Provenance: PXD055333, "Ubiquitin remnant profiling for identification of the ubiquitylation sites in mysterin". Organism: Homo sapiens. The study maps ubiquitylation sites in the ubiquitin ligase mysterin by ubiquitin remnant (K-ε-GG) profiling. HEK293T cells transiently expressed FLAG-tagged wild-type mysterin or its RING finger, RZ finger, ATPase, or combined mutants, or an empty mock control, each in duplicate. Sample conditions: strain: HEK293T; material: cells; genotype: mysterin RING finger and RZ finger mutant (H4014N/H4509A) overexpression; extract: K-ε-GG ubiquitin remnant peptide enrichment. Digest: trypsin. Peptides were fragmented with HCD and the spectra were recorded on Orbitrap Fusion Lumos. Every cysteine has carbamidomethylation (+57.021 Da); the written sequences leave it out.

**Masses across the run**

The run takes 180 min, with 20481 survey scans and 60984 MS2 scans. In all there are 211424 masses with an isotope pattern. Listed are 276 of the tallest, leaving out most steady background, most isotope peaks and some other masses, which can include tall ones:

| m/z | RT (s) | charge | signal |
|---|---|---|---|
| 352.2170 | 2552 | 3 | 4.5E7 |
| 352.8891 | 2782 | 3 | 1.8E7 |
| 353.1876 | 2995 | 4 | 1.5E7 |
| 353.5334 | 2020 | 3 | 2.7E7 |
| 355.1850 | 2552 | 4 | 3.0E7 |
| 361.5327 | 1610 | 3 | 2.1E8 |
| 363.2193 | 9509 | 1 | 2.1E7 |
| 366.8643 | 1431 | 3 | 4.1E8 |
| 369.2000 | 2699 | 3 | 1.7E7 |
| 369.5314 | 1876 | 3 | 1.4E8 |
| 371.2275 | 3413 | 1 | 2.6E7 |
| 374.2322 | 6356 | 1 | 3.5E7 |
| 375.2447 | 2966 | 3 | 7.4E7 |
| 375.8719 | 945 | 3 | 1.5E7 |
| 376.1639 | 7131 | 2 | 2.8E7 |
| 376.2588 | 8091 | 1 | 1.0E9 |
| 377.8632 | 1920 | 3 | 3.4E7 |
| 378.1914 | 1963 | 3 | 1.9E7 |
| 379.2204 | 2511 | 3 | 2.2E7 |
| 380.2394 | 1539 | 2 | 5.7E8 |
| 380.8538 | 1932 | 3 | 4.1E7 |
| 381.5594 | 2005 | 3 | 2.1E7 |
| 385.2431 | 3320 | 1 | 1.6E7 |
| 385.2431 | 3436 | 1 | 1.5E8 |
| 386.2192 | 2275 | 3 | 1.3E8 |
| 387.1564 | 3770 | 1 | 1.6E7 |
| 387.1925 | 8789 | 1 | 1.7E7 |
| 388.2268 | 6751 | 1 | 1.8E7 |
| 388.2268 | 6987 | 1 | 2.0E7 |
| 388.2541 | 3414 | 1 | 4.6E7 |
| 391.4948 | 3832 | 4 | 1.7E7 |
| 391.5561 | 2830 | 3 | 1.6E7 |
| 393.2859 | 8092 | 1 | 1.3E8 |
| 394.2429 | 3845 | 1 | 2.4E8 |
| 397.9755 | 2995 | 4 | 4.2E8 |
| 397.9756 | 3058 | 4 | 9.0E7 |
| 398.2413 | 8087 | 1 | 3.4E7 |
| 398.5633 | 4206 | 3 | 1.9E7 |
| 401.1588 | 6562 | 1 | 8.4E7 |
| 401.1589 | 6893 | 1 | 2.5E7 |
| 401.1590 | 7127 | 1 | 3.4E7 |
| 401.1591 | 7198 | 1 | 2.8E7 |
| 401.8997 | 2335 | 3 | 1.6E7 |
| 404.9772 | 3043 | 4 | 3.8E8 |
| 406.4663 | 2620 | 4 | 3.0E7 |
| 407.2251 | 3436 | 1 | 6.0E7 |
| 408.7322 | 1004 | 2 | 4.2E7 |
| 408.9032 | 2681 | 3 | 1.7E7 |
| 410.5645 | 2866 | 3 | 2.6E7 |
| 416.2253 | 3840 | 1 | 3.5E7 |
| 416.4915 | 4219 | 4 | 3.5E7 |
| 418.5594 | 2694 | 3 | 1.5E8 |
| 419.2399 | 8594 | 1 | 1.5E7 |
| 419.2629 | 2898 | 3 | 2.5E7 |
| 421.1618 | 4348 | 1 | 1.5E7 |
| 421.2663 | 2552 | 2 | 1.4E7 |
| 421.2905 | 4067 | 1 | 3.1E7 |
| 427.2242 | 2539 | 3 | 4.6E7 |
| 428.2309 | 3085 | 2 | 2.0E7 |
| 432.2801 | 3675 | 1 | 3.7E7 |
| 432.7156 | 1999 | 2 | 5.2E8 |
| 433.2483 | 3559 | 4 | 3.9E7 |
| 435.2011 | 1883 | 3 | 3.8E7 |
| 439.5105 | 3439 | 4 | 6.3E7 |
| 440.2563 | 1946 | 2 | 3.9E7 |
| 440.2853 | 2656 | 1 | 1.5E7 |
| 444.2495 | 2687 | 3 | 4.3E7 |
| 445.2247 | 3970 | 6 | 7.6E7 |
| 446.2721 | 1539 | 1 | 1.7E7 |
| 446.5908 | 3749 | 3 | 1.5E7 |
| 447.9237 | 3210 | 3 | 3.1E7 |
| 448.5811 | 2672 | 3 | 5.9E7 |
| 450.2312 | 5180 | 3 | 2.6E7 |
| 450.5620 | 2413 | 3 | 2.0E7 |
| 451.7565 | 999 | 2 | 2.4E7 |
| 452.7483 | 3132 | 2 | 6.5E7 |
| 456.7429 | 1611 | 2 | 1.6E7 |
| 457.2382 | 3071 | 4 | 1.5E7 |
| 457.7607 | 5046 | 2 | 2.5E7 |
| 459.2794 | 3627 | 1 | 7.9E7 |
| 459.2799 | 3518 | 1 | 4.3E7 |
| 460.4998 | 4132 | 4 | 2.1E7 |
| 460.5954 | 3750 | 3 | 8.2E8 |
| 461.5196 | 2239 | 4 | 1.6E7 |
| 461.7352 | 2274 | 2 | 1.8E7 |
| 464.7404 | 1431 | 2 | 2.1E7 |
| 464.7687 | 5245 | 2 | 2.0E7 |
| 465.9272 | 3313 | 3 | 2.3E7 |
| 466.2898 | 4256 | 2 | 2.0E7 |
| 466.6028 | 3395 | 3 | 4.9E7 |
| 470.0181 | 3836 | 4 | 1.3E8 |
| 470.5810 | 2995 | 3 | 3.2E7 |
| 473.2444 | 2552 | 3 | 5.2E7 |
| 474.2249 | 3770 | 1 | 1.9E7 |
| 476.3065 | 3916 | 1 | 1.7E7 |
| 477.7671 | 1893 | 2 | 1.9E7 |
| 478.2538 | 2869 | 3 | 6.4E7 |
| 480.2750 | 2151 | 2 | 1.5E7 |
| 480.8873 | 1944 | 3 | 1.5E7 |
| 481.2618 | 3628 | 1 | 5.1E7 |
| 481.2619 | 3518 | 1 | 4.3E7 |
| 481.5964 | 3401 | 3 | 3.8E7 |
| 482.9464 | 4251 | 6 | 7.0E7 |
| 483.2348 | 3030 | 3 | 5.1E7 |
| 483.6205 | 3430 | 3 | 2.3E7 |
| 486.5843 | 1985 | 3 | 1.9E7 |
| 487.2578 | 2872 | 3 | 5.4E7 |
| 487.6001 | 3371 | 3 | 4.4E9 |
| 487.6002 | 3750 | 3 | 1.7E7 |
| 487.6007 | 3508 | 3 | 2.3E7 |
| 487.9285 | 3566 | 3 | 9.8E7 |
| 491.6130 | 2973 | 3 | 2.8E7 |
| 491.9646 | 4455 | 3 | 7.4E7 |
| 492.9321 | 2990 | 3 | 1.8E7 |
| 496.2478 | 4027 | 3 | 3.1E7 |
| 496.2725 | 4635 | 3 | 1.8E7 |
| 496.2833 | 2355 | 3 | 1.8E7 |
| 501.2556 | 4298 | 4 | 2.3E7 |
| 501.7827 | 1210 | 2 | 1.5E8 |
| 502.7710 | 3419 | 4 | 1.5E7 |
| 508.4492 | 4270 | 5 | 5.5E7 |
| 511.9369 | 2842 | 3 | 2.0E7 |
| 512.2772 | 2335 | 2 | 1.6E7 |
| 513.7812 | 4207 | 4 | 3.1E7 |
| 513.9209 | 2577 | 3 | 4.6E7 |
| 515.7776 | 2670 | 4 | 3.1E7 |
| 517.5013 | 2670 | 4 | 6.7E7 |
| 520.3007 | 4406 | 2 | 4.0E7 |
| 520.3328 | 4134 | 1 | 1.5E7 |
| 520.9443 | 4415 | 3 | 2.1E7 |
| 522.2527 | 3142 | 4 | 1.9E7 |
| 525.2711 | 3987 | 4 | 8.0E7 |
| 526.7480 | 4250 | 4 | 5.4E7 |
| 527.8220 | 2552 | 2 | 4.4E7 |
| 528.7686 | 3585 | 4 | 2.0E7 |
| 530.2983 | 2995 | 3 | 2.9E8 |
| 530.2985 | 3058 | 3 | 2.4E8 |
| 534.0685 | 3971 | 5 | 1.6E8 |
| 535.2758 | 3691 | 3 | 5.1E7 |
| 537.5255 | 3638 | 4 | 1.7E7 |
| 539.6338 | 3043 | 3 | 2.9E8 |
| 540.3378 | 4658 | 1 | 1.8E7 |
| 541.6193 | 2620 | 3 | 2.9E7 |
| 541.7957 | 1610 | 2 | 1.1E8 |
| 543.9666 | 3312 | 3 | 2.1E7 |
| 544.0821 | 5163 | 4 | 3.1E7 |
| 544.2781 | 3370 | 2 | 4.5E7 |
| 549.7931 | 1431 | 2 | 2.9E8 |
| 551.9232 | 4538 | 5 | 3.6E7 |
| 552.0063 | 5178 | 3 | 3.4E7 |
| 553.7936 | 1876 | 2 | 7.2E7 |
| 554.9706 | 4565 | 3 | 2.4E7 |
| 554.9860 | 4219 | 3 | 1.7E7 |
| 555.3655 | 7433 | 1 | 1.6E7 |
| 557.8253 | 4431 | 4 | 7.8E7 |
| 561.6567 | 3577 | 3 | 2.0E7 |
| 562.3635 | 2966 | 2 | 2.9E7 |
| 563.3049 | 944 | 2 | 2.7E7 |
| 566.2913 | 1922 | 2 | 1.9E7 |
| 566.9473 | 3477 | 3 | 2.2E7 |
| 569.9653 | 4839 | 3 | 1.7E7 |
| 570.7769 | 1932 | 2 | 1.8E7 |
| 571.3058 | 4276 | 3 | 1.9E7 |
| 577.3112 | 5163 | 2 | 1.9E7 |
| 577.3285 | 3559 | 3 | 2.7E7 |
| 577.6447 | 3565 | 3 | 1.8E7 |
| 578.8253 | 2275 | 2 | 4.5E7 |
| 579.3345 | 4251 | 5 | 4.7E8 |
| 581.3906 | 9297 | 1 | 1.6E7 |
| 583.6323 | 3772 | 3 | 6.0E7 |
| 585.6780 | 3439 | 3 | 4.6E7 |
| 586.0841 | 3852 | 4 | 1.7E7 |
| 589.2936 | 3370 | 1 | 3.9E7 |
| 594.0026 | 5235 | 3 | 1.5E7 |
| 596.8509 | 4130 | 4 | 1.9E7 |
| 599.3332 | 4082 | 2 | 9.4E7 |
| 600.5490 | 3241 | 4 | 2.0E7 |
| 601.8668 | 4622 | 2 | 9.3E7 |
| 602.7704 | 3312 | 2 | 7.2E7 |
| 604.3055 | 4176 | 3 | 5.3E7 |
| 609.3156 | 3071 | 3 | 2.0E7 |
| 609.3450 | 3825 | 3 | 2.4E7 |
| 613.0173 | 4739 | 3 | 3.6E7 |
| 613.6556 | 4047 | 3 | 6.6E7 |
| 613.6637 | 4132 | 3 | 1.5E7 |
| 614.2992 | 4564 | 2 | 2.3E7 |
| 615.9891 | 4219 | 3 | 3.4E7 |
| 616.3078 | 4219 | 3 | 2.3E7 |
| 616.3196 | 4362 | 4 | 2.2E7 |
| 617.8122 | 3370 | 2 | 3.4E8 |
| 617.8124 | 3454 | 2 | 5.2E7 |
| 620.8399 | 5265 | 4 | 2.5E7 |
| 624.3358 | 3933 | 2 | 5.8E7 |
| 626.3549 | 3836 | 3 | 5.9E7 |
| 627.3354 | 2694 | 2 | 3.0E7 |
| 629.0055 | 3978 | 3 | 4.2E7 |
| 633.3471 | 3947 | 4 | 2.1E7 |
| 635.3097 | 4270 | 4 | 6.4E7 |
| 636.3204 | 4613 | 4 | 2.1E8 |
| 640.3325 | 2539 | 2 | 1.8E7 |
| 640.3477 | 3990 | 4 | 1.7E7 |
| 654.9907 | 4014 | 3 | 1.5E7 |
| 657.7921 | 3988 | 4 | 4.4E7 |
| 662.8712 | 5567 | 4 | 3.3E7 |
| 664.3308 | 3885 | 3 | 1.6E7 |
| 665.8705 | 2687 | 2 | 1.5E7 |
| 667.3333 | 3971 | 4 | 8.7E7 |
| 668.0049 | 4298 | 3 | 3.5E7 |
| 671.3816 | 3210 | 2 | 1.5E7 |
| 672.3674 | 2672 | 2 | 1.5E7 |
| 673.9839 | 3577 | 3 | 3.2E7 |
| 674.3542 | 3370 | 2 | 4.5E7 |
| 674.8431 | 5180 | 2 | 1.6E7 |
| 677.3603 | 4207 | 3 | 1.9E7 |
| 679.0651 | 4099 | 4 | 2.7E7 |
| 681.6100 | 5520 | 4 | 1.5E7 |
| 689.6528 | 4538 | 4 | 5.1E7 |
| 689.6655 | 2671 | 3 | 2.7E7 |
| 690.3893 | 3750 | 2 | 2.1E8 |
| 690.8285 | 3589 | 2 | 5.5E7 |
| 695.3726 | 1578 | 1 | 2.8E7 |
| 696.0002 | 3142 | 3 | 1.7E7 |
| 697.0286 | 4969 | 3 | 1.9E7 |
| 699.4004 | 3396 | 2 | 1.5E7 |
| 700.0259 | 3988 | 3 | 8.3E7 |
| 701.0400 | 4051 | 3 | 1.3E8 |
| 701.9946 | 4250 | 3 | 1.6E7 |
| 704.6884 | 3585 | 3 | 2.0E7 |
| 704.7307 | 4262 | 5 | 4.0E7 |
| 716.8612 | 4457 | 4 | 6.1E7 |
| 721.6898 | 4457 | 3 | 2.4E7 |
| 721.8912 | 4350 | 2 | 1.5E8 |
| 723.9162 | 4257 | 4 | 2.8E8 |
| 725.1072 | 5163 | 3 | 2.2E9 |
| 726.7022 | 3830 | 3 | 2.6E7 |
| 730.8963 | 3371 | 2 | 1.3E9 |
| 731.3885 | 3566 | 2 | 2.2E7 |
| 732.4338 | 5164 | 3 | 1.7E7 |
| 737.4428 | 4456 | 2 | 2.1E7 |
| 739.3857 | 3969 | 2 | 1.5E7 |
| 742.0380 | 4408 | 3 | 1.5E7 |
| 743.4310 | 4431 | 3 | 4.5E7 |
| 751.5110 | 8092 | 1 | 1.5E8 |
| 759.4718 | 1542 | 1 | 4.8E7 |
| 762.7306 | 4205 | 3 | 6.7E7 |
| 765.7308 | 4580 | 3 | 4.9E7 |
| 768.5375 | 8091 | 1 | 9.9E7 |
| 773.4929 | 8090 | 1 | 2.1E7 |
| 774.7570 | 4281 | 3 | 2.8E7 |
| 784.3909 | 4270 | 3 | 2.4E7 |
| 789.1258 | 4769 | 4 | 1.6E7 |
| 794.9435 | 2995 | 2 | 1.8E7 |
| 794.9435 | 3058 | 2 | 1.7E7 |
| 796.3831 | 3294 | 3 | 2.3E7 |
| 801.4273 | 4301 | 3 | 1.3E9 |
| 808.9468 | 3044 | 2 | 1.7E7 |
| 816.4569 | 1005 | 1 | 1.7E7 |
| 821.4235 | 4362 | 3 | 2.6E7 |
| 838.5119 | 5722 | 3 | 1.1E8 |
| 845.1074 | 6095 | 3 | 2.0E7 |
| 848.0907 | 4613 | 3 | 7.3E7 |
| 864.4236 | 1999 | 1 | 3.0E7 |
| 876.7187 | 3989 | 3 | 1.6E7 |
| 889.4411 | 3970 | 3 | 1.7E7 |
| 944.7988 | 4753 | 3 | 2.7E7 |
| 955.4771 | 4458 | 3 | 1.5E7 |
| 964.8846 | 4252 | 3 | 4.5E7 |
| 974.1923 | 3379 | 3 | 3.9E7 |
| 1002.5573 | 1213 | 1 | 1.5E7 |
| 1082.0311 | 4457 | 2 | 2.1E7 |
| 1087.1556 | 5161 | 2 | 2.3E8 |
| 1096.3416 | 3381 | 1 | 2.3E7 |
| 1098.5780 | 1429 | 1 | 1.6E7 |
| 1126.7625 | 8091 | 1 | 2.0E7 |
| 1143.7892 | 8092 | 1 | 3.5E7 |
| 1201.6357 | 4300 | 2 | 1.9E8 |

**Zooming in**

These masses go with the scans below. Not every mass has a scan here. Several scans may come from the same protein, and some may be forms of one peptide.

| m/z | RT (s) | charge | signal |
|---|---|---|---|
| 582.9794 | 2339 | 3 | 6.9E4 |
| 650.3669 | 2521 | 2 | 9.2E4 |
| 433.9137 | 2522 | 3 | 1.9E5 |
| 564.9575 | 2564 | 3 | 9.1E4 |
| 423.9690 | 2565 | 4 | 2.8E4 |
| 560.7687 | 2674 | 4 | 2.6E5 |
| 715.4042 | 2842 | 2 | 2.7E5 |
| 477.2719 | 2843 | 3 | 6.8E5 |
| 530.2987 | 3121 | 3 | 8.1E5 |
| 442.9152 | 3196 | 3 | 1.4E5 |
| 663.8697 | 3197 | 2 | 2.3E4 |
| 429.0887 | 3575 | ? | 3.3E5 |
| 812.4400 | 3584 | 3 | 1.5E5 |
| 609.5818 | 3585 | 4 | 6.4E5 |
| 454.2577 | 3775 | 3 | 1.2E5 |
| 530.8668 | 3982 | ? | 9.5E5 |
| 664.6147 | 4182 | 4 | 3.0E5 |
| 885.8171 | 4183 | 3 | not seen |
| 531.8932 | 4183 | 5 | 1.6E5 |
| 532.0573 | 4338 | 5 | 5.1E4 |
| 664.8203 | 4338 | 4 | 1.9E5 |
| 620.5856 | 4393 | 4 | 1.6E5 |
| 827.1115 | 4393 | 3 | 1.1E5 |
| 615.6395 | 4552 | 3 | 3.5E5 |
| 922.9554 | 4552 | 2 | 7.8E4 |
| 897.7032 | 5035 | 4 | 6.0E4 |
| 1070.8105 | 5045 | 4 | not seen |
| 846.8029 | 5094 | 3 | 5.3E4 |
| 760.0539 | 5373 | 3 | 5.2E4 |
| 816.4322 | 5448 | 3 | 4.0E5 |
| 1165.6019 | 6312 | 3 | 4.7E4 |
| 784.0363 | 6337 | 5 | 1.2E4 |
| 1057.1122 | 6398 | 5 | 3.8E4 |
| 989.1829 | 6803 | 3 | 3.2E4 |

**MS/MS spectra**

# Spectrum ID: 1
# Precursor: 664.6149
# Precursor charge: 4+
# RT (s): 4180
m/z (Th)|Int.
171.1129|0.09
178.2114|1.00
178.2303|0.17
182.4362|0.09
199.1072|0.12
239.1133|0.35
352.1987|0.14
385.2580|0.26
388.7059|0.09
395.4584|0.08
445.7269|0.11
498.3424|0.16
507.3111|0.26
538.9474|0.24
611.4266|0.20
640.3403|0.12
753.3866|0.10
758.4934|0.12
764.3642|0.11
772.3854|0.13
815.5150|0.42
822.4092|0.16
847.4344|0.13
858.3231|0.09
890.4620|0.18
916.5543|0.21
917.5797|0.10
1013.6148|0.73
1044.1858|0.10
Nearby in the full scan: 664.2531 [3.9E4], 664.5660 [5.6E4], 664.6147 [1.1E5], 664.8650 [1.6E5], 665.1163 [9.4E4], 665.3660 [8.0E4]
Proposed peptide: THLSLSHNPEQK[GG]GVPTGFILPIR
Match probability: 99%
Other contenders: none
Peak identities:
| m/z | ion |
|---|---|
| 171.1129 | int. PT-CO |
| 199.1072 | int. PT |
| 239.1133 | b2 |
| 352.1987 | b3 |
| 385.2580 | y3 |
| 388.7059 | b7++ |
| 445.7269 | b8++ |
| 498.3424 | y4 |
| 507.3111 | y9++ |
| 611.4266 | y5 |
| 753.3866 | int. PEQK[GG]GV |
| 758.4934 | y6 |
| 772.3854 | b13++ |
| 815.5150 | y7 |
| 890.4620 | b8 |
| 916.5543 | y8 |
| 1013.6148 | y9 |

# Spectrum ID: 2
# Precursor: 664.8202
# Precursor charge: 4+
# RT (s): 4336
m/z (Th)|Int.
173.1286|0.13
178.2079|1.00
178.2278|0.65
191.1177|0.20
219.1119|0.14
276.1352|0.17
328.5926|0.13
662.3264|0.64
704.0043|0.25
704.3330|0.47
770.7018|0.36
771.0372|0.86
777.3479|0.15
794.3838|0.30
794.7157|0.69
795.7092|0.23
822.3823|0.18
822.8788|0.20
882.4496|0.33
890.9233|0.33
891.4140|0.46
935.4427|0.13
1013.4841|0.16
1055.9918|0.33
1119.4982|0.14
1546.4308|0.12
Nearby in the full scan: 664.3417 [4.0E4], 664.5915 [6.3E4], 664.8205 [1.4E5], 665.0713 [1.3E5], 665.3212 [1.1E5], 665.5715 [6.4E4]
Proposed peptide: GAFASLSELHCDK[GG]LHVDPENFR
Match probability: 90%
Other contenders: none
Peak identities:
| m/z | ion |
|---|---|
| 276.1352 | b3 |
| 662.3264 | y5 |
| 704.0043 | y16+++ |
| 704.3330 | y16+++ 13C |
| 770.7018 | y18+++ |
| 771.0372 | y18+++ 13C |
| 777.3479 | y6 |
| 794.3838 | y19+++ |
| 794.7157 | y19+++ 13C |
| 822.3823 | b14++ |
| 822.8788 | b14++ 13C |
| 890.9233 | b15++ |
| 1013.4841 | y8 |

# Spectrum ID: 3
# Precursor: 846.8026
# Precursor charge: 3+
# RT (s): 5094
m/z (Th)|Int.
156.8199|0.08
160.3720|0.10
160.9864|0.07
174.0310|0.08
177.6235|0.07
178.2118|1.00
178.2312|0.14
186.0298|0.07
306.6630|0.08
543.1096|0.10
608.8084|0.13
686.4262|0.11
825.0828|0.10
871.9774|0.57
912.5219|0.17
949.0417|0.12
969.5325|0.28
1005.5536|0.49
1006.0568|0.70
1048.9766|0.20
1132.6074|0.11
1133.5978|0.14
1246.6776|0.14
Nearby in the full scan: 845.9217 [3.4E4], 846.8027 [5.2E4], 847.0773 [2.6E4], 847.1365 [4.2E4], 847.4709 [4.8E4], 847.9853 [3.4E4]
Proposed peptide: LSLSQPGLPGTK[GG]LYGPEGLELVR
Match probability: 90%
Other contenders: none
Peak identities:
| m/z | ion |
|---|---|
| 686.4262 | y6 |
| 871.9774 | y15++ |
| 912.5219 | y8 |
| 969.5325 | y9 |
| 1005.5536 | y18++ |
| 1006.0568 | y18++ 13C |
| 1132.6074 | y10 |

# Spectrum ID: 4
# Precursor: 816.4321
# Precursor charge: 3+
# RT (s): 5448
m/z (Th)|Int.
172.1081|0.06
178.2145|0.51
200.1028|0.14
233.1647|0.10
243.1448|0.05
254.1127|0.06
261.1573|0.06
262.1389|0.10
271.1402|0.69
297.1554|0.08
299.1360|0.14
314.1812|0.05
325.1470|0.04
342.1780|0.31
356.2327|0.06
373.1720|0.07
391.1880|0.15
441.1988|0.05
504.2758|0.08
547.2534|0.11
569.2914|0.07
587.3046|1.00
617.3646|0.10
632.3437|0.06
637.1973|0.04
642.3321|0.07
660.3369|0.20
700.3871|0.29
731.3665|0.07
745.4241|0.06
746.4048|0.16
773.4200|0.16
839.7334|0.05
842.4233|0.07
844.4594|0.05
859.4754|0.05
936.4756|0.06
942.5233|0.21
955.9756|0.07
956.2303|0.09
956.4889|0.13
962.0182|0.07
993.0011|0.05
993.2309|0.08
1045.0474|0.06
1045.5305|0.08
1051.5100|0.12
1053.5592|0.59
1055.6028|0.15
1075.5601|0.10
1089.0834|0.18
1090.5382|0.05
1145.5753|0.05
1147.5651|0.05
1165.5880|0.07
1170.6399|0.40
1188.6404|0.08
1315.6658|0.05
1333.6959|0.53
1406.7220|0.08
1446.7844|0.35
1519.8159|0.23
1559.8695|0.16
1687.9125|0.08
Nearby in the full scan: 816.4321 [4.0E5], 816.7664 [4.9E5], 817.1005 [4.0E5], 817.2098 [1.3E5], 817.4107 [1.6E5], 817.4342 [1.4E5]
Proposed peptide: AAQAPSSFQLLYDLK[GG]LPVEDK
Match probability: 99%
Other contenders: none
Peak identities:
| m/z | ion |
|---|---|
| 172.1081 | int. AQ-CO |
| 200.1028 | int. AQ |
| 243.1448 | a3 |
| 254.1127 | b3-NH3 |
| 262.1389 | y2 |
| 271.1402 | b3 |
| 297.1554 | int. QAP |
| 314.1812 | a4 |
| 325.1470 | b4-NH3 |
| 342.1780 | b4 |
| 373.1720 | y3-H2O |
| 391.1880 | y3 |
| 441.1988 | int. PVED |
| 547.2534 | int. PSSFQ |
| 569.2914 | y5-H2O |
| 587.3046 | y5 |
| 660.3369 | int. PSSFQL |
| 700.3871 | y6 |
| 844.4594 | y13++ |
| 942.5233 | y7 |
| 1045.0474 | y17-NH3++ |
| 1053.5592 | y17++ |
| 1055.6028 | y8 |
| 1089.0834 | y18++ |
| 1170.6399 | y9 |
| 1188.6404 | y20++ |
| 1333.6959 | y10 |
| 1446.7844 | y11 |
| 1559.8695 | y12 |
| 1687.9125 | y13 |
Probable co-eluting peptide: LFVGGIKEDTEEHHLRDYFEEYGKIDTIEIITDR [z=5] - b2 261.1573, y4 504.2758, y5 617.3646, y6 746.4048, y9 1075.5601

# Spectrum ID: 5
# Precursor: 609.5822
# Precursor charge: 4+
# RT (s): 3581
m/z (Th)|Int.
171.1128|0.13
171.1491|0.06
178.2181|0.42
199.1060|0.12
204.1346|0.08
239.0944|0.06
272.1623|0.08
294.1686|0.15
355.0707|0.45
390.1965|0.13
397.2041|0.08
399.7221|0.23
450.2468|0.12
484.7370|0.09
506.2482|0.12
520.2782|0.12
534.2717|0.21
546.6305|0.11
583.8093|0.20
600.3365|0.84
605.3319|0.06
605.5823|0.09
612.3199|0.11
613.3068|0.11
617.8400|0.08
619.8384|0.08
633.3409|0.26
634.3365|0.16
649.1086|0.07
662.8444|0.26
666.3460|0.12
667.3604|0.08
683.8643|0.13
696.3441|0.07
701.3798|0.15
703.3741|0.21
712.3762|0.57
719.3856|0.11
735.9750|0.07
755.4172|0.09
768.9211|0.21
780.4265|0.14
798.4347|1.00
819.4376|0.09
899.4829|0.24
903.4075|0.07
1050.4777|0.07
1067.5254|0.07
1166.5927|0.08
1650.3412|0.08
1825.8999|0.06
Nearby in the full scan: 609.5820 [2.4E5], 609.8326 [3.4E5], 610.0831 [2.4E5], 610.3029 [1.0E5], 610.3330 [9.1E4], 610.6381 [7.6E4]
Proposed peptide: HRPDGK[GG]YVVVTGITPTPLGEGK
Match probability: 99%
Other contenders: none
Peak identities:
| m/z | ion |
|---|---|
| 171.1128 | int. GI |
| 199.1060 | int. TP |
| 204.1346 | y2 |
| 272.1623 | int. TGI |
| 294.1686 | b2 |
| 390.1965 | y4 |
| 399.7221 | y8++ |
| 450.2468 | y9++ |
| 484.7370 | b7++ |
| 506.2482 | b4 |
| 534.2717 | b8++ |
| 546.6305 | b14+++ |
| 583.8093 | b9++ |
| 600.3365 | y6 |
| 605.3319 | precursor-NH3++++ |
| 605.5823 | precursor-NH3++++ 13C |
| 633.3409 | b10++ |
| 683.8643 | b11++ |
| 701.3798 | y7 |
| 703.3741 | b12-H2O++ |
| 712.3762 | b12++ |
| 768.9211 | b13++ |
| 780.4265 | y8-H2O |
| 798.4347 | y8 |
| 819.4376 | b14++ |
| 899.4829 | y9 |
| 1067.5254 | b8 |
| 1166.5927 | b9 |

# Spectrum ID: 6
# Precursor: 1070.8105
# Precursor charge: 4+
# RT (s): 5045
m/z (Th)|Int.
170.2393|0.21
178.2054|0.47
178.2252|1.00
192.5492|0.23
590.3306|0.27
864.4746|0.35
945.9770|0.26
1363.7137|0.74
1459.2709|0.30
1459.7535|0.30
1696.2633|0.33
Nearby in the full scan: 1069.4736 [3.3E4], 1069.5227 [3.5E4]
Proposed peptide: FVHK[GG]EGLMVGHQPSTLPPELPSGPPGLPSPPLPEEALGTR
Match probability: 60%
Other contenders: none
Peak identities:
| m/z | ion |
|---|---|
| 590.3306 | y11++ |
| 864.4746 | y17++ |
| 1363.7137 | y13 |
| 1459.2709 | b27++ |
| 1459.7535 | b12-H2O |

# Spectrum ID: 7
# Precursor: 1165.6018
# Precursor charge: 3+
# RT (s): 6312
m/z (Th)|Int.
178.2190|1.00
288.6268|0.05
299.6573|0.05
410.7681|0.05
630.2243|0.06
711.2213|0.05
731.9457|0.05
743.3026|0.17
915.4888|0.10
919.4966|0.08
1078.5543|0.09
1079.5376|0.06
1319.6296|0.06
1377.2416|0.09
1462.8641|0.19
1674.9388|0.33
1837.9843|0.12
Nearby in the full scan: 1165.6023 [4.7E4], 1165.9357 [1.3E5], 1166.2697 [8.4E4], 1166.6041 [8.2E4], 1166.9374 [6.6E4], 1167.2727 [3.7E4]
Proposed peptide: CPEDQLPLDYAK[GG]IYPDPELEVQVLGLPIR
Match probability: 60%
Other contenders: none
Peak identities:
| m/z | ion |
|---|---|
| 630.2243 | b5 |
| 731.9457 | y13++ |
| 743.3026 | b6 |
| 919.4966 | y16++ |
| 1462.8641 | y13 |
| 1674.9388 | y15 |
| 1837.9843 | y16 |

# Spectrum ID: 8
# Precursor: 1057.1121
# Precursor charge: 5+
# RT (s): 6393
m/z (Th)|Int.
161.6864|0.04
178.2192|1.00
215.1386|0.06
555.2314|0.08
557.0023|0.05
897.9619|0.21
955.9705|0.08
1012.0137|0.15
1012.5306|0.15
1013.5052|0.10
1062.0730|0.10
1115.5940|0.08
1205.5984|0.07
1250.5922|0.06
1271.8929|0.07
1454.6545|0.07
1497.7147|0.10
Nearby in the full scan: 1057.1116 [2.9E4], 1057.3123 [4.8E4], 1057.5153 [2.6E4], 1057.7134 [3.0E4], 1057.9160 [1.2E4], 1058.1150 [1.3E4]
Proposed peptide: unassigned

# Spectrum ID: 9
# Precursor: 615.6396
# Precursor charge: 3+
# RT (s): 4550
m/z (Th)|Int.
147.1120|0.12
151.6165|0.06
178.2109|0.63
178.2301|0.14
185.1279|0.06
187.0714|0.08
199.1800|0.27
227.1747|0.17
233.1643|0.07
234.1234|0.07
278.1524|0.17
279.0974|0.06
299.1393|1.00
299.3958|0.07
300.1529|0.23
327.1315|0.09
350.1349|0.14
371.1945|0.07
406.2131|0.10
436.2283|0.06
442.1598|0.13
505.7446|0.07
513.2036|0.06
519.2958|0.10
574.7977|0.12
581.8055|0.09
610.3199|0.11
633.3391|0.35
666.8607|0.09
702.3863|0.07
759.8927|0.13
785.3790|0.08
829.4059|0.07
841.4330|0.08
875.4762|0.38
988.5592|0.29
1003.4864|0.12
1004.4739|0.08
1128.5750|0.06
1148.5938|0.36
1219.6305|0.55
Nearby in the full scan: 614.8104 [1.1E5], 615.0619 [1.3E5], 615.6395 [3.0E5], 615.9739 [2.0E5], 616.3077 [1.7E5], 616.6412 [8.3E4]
Proposed peptide: YYDAIACLK[GG]NLQMK
Match probability: 99%
Other contenders: none
Peak identities:
| m/z | ion |
|---|---|
| 147.1120 | y1 |
| 185.1279 | int. AI |
| 187.0714 | int. DA |
| 278.1524 | y2 |
| 279.0974 | int. YD |
| 299.1393 | a2 |
| 300.1529 | int. DAI |
| 327.1315 | b2 |
| 350.1349 | int. YDA |
| 371.1945 | int. DAIA |
| 406.2131 | y3 |
| 442.1598 | b3 |
| 513.2036 | b4 |
| 519.2958 | y4 |
| 574.7977 | y8++ |
| 610.3199 | y9++ |
| 633.3391 | y5 |
| 666.8607 | y10++ |
| 702.3863 | y11++ |
| 759.8927 | y12++ |
| 841.4330 | y13++ |
| 875.4762 | y6 |
| 988.5592 | y7 |
| 1148.5938 | y8 |
| 1219.6305 | y9 |

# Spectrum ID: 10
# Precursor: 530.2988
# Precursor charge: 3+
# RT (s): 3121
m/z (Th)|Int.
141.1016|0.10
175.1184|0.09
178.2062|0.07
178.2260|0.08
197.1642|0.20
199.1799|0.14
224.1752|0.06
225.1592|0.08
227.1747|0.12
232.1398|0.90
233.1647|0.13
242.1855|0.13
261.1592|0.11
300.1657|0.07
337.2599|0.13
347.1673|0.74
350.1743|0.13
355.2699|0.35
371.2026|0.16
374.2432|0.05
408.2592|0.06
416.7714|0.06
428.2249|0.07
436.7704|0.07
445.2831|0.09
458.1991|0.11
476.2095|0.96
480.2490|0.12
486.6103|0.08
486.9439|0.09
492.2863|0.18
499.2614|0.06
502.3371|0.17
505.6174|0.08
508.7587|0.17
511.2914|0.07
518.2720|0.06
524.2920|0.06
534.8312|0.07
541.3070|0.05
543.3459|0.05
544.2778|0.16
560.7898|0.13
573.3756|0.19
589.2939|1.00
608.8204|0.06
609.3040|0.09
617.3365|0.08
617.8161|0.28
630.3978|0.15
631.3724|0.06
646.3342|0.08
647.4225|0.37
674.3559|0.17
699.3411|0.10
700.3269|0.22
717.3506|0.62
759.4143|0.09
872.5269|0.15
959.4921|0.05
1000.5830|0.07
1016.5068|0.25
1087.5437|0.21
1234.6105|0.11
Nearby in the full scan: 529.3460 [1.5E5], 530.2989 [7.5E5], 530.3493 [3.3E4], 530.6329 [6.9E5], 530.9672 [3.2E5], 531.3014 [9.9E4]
Proposed peptide: not identified

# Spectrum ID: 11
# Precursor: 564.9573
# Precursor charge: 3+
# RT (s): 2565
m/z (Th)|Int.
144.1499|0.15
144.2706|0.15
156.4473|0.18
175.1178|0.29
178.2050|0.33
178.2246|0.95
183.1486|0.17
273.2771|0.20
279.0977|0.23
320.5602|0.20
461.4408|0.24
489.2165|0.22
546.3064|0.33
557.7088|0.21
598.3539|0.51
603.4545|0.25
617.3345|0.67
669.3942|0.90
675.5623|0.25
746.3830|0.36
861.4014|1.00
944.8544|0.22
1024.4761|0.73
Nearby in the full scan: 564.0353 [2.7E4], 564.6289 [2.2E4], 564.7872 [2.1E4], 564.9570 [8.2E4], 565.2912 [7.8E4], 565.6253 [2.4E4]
Proposed peptide: KVVGDVAYDEAK[GG]ER
Match probability: 99%
Other contenders: none
Peak identities:
| m/z | ion |
|---|---|
| 175.1178 | y1 |
| 279.0977 | int. YD |
| 546.3064 | y3 |
| 598.3539 | b6 |
| 617.3345 | y4 |
| 669.3942 | b7 |
| 746.3830 | y5 |
| 861.4014 | y6 |
| 1024.4761 | y7 |

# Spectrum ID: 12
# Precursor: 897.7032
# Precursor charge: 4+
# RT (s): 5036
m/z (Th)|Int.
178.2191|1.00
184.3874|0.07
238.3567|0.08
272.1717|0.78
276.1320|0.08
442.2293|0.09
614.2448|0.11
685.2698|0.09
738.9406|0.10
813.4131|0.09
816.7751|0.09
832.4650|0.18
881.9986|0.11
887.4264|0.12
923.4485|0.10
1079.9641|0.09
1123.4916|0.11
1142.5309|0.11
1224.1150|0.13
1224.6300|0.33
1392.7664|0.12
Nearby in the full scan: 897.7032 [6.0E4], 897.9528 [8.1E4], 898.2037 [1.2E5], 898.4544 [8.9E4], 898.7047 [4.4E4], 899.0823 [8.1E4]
Proposed peptide: QAIEELEGAAEPEEEEAVGMPKPLQK[GG]VLADPR
Match probability: 35%
Other contenders: QAIEELEGAAEPEEEEAVGMPK[GG]PLQKVLADPR - 25%
Peak identities (first sequence):
| m/z | ion |
|---|---|
| 272.1717 | y2 |
| 442.2293 | b4 |
| 685.2698 | int. PEEEEA |
| 832.4650 | y14++ |
| 881.9986 | y15++ |
| 923.4485 | b9-H2O |
| 1224.1150 | y21++ |

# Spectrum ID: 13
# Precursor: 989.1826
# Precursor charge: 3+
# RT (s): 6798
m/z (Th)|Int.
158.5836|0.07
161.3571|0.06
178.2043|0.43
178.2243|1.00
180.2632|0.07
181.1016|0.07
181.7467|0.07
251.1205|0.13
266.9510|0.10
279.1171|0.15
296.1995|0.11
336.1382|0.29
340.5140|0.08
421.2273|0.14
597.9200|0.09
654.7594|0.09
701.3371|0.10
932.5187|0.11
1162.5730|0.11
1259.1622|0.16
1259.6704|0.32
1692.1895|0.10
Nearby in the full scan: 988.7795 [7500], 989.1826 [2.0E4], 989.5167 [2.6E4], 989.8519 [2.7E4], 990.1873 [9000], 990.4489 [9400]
Proposed peptide: MFGIPVVVAVNAFK[GG]TDTESELDLISR
Match probability: 60%
Other contenders: none
Peak identities:
| m/z | ion |
|---|---|
| 251.1205 | a2 |
| 279.1171 | b2 |
| 296.1995 | int. PVV |
| 336.1382 | b3 |
| 932.5187 | y8 |
| 1259.1622 | y22++ |
| 1259.6704 | y22++ 13C |

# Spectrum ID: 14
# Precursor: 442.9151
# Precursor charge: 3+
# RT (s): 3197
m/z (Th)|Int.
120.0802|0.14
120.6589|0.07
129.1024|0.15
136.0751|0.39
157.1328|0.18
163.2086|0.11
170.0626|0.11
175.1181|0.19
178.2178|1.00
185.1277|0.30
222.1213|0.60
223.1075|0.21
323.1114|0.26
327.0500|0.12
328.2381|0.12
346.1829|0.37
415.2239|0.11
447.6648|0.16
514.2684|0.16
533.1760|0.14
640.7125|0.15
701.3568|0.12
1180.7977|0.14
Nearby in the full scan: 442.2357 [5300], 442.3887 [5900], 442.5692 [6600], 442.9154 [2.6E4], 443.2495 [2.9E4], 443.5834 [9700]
Proposed peptide: LALK[GG]CLAPGGGR
Match probability: 90%
Other contenders: none
Peak identities:
| m/z | ion |
|---|---|
| 157.1328 | a2 |
| 175.1181 | y1 |
| 185.1277 | b2 |
| 222.1213 | y5++ |
| 346.1829 | y4 |
| 514.2684 | y6 |

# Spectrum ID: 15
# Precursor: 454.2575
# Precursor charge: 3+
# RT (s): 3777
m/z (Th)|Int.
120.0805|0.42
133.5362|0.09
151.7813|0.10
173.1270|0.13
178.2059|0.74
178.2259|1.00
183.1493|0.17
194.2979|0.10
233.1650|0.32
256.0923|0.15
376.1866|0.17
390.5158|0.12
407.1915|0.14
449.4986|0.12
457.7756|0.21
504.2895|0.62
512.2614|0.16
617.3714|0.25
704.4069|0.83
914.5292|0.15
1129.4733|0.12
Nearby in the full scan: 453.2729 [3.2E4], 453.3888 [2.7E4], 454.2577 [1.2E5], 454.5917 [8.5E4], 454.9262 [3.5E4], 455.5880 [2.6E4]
Proposed peptide: LFDAPLSISK[GG]R
Match probability: 99%
Other contenders: none
Peak identities:
| m/z | ion |
|---|---|
| 120.0805 | immonium F |
| 233.1650 | a2 |
| 376.1866 | b3 |
| 457.7756 | y7++ |
| 504.2895 | y3 |
| 617.3714 | y4 |
| 704.4069 | y5 |

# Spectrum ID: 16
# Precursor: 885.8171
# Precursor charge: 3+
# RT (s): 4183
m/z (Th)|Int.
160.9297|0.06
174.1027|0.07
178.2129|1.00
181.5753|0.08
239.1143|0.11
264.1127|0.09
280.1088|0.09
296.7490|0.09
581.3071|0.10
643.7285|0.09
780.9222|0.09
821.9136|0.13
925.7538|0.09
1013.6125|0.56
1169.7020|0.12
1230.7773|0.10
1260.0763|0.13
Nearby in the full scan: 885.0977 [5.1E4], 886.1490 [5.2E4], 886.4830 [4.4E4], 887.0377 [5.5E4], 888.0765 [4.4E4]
Proposed peptide: THLSLSHNPEQK[GG]GVPTGFILPIR
Match probability: 60%
Other contenders: none
Peak identities:
| m/z | ion |
|---|---|
| 239.1143 | b2 |
| 821.9136 | b14++ |
| 1013.6125 | y9 |
| 1169.7020 | y11 |

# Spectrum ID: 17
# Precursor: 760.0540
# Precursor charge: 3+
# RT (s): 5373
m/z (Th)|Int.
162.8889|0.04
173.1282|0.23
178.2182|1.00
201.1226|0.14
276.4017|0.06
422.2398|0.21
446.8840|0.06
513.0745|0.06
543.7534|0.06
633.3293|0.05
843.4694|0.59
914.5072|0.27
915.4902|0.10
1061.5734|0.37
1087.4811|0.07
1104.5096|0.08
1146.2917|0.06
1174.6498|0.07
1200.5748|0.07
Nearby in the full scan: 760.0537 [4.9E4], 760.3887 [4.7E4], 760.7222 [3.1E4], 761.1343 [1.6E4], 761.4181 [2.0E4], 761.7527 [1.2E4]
Proposed peptide: SLADDNNLNFLFAPLSK[GG]ER
Match probability: 90%
Other contenders: none
Peak identities:
| m/z | ion |
|---|---|
| 173.1282 | a2 |
| 201.1226 | b2 |
| 422.2398 | y6++ |
| 633.3293 | y4 |
| 843.4694 | y6 |
| 914.5072 | y7 |
| 1061.5734 | y8 |
| 1087.4811 | b10-NH3 |
| 1104.5096 | b10 |
| 1174.6498 | y9 |
| 1200.5748 | b11-NH3 |

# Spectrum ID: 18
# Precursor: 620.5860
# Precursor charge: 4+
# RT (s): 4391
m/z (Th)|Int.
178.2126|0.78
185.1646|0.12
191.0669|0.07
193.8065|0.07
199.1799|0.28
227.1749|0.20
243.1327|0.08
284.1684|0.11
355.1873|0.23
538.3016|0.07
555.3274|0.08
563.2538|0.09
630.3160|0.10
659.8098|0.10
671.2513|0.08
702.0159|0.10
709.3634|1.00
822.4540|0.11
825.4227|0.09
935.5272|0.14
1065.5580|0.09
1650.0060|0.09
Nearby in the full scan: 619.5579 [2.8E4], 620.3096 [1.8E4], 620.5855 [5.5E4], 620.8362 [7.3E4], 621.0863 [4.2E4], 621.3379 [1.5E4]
Proposed peptide: IIAQK[GG]IYGADDIELLPEAQHK
Match probability: 90%
Other contenders: none
Peak identities:
| m/z | ion |
|---|---|
| 199.1799 | a2 |
| 227.1749 | b2 |
| 243.1327 | int. IE |
| 284.1684 | y2 |
| 355.1873 | y6++ |
| 555.3274 | int. IAQK[GG] |
| 563.2538 | int. PEAQH |
| 709.3634 | y6 |
| 822.4540 | y7 |
| 935.5272 | y8 |

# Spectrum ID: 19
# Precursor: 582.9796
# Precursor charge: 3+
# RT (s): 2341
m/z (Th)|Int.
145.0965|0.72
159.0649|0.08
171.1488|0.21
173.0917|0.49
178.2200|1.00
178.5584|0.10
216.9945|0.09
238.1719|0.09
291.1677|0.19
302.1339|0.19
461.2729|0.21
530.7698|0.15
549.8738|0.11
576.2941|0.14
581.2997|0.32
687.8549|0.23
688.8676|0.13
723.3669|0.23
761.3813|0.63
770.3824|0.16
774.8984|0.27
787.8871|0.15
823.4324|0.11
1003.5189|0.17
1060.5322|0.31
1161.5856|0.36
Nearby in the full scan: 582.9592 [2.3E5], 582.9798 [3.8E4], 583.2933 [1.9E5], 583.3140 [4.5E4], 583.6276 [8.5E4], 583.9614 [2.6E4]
Proposed peptide: VVHHLTTNISNQDIR
Match probability: 60%
Other contenders: none
Peak identities:
| m/z | ion |
|---|---|
| 171.1488 | a2 |
| 530.7698 | y9++ |
| 581.2997 | y10++ |
| 774.8984 | y13++ |
| 1060.5322 | y9 |
| 1161.5856 | y10 |

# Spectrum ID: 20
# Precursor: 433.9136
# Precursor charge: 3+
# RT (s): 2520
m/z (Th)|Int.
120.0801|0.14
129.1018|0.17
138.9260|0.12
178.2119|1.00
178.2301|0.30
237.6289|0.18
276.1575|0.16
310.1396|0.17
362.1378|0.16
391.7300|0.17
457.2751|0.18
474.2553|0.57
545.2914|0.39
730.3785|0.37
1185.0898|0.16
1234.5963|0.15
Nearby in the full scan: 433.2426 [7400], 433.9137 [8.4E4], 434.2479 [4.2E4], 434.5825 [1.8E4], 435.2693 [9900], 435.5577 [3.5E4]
Proposed peptide: K[GG]ITIGQAPTEK
Match probability: 99%
Other contenders: none
Peak identities:
| m/z | ion |
|---|---|
| 129.1018 | y1-H2O |
| 237.6289 | y4++ |
| 276.1575 | y2 |
| 457.2751 | b3 |
| 474.2553 | y4 |
| 545.2914 | y5 |
| 730.3785 | y7 |

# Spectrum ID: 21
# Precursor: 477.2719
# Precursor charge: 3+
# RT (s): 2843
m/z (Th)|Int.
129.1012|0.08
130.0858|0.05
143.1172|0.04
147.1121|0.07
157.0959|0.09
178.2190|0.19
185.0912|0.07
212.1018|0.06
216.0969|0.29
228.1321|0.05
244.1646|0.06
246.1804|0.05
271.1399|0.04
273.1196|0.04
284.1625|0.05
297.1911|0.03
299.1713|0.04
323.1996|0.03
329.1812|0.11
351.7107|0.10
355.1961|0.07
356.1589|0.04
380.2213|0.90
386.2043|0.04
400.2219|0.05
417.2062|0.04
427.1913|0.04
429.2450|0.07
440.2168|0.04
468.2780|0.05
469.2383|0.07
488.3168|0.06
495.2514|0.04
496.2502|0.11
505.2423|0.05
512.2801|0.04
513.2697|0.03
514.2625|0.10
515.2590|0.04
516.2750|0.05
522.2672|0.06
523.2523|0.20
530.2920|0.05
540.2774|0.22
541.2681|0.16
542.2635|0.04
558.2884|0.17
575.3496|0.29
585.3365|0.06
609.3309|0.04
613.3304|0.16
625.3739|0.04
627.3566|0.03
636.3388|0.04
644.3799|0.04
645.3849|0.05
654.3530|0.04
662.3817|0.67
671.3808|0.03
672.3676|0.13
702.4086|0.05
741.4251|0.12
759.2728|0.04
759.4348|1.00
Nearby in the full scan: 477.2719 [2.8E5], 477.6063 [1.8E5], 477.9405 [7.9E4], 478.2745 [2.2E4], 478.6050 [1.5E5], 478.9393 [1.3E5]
Proposed peptide: TNLATGIPSSK[GG]VK
Match probability: 99%
Other contenders: none
Peak identities:
| m/z | ion |
|---|---|
| 129.1012 | y1-H2O |
| 130.0858 | y1-NH3 |
| 147.1121 | y1 |
| 157.0959 | int. PS-CO |
| 185.0912 | int. PS |
| 216.0969 | b2 |
| 228.1321 | int. NL |
| 246.1804 | y2 |
| 299.1713 | int. NLA |
| 329.1812 | b3 |
| 355.1961 | int. GIPS |
| 380.2213 | y6++ |
| 400.2219 | b4 |
| 417.2062 | int. SSK[GG] |
| 429.2450 | int. SK[GG]V |
| 488.3168 | y3 |
| 514.2625 | int. PSSK[GG] |
| 516.2750 | int. SSK[GG]V |
| 530.2920 | a6 |
| 540.2774 | b6-H2O |
| 558.2884 | b6 |
| 575.3496 | y4 |
| 613.3304 | int. PSSK[GG]V |
| 662.3817 | y5 |
| 741.4251 | y6-H2O |
| 759.4348 | y6 |

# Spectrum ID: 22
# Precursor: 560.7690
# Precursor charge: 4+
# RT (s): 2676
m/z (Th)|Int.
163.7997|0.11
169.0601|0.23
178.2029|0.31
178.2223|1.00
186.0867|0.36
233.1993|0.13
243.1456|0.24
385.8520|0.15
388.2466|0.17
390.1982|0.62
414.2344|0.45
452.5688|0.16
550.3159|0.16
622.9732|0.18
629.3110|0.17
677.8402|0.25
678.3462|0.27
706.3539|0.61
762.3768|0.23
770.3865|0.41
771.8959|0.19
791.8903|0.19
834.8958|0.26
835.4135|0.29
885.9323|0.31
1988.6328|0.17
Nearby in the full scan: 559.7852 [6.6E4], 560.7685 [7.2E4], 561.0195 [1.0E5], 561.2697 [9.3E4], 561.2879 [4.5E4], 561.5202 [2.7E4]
Proposed peptide: GQMGPTEQGPYAK[GG]TYEGRR
Match probability: 90%
Other contenders: none
Peak identities:
| m/z | ion |
|---|---|
| 169.0601 | b2-NH3 |
| 186.0867 | b2 |
| 388.2466 | y3 |
| 622.9732 | y15+++ |
| 629.3110 | y9++ |
| 677.8402 | y10++ |
| 678.3462 | y10++ 13C |
| 706.3539 | y11++ |
| 770.3865 | y12++ |
| 834.8958 | y13++ |

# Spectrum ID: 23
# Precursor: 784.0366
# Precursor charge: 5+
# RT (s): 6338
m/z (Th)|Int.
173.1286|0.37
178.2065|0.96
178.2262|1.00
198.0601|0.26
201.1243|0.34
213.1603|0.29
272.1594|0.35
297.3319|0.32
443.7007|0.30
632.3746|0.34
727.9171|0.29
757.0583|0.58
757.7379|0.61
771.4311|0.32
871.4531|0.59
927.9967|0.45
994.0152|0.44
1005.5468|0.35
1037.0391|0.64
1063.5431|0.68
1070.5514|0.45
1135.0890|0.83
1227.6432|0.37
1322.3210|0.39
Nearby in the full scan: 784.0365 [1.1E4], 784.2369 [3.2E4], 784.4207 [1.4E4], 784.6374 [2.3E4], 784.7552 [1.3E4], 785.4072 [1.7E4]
Proposed peptide: TVALK[GG]GPVTNAAILLAPVSMLSSDFRPSLPLPHFNK
Match probability: 60%
Other contenders: none
Peak identities:
| m/z | ion |
|---|---|
| 173.1286 | a2 |
| 201.1243 | b2 |
| 272.1594 | b3 |
| 757.0583 | y20+++ |
| 871.4531 | y15++ |
| 927.9967 | y16++ |
| 1037.0391 | y18++ |
| 1135.0890 | y20++ |

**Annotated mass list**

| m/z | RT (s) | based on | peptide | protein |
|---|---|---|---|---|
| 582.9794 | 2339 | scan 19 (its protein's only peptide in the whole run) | VVHHLTTNISNQDIR (uncertain) | MAB21L3, if the peptide is right (rests on one peptide) |
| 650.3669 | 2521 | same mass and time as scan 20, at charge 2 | K[GG]ITIGQAPTEK | MTHFD1 |
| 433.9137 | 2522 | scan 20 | K[GG]ITIGQAPTEK | MTHFD1 |
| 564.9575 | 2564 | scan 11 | KVVGDVAYDEAK[GG]ER | MTHFD1 |
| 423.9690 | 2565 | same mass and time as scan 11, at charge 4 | KVVGDVAYDEAK[GG]ER | MTHFD1 |
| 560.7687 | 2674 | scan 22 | GQMGPTEQGPYAK[GG]TYEGRR | CLCC1 |
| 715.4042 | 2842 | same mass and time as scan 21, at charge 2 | TNLATGIPSSK[GG]VK | TMEM230 |
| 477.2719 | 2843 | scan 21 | TNLATGIPSSK[GG]VK | TMEM230 |
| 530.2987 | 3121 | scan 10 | unassigned | - |
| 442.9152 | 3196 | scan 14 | LALK[GG]CLAPGGGR | ARHGEF40 |
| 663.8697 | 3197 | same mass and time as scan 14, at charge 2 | LALK[GG]CLAPGGGR | ARHGEF40 |
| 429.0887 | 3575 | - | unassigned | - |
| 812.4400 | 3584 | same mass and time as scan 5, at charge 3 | HRPDGK[GG]YVVVTGITPTPLGEGK | MTHFD1 |
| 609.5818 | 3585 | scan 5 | HRPDGK[GG]YVVVTGITPTPLGEGK | MTHFD1 |
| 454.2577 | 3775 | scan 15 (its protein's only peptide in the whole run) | LFDAPLSISK[GG]R | WASHC1 (or a close relative) (rests on one peptide) |
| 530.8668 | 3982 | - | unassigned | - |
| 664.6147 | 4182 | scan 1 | THLSLSHNPEQK[GG]GVPTGFILPIR | MTHFD1 |
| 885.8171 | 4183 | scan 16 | THLSLSHNPEQK[GG]GVPTGFILPIR (uncertain) | MTHFD1, if the peptide is right |
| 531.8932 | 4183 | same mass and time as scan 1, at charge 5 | THLSLSHNPEQK[GG]GVPTGFILPIR | MTHFD1 |
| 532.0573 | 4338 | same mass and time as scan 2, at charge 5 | GAFASLSELHCDK[GG]LHVDPENFR | Hemoglobin fetal subunit beta (P02081) of Bos taurus (or a close relative), a contaminant |
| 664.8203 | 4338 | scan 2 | GAFASLSELHCDK[GG]LHVDPENFR | Hemoglobin fetal subunit beta (P02081) of Bos taurus (or a close relative), a contaminant |
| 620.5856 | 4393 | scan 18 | IIAQK[GG]IYGADDIELLPEAQHK | MTHFD1 |
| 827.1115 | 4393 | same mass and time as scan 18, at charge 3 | IIAQK[GG]IYGADDIELLPEAQHK | MTHFD1 |
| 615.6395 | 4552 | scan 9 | YYDAIACLK[GG]NLQMK | AIP |
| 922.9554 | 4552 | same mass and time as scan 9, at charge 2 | YYDAIACLK[GG]NLQMK | AIP |
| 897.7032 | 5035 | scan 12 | QAIEELEGAAEPEEEEAVGMPKPLQK[GG]VLADPR (only a guess) | ARHGEF40, if the peptide is right |
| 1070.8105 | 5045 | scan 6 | FVHK[GG]EGLMVGHQPSTLPPELPSGPPGLPSPPLPEEALGTR (uncertain) | ARHGEF40, if the peptide is right |
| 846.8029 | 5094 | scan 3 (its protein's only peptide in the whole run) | LSLSQPGLPGTK[GG]LYGPEGLELVR | IRF8 (rests on one peptide) |
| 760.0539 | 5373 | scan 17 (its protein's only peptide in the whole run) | SLADDNNLNFLFAPLSK[GG]ER | CCNYL1 (rests on one peptide) |
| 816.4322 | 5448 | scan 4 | AAQAPSSFQLLYDLK[GG]LPVEDK | MTHFD1 |
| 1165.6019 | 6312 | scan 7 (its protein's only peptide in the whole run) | CPEDQLPLDYAK[GG]IYPDPELEVQVLGLPIR (uncertain) | TRAF4, if the peptide is right (rests on one peptide) |
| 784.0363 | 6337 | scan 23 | TVALK[GG]GPVTNAAILLAPVSMLSSDFRPSLPLPHFNK (uncertain) | WDR18, if the peptide is right |
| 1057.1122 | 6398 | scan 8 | unassigned | - |
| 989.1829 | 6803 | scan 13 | MFGIPVVVAVNAFK[GG]TDTESELDLISR (uncertain) | MTHFD1, if the peptide is right |

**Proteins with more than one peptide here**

- Scans 1, 4, 5, 11, 18 and 20: 6 peptides of C-1-tetrahydrofolate synthase, cytoplasmic (MTHFD1, P11586). These scans cover residues 251-264, 365-386, 543-553, 805-825, 828-848 and 867-889 of its 935 residues. Scans 13 and 16 may belong here too.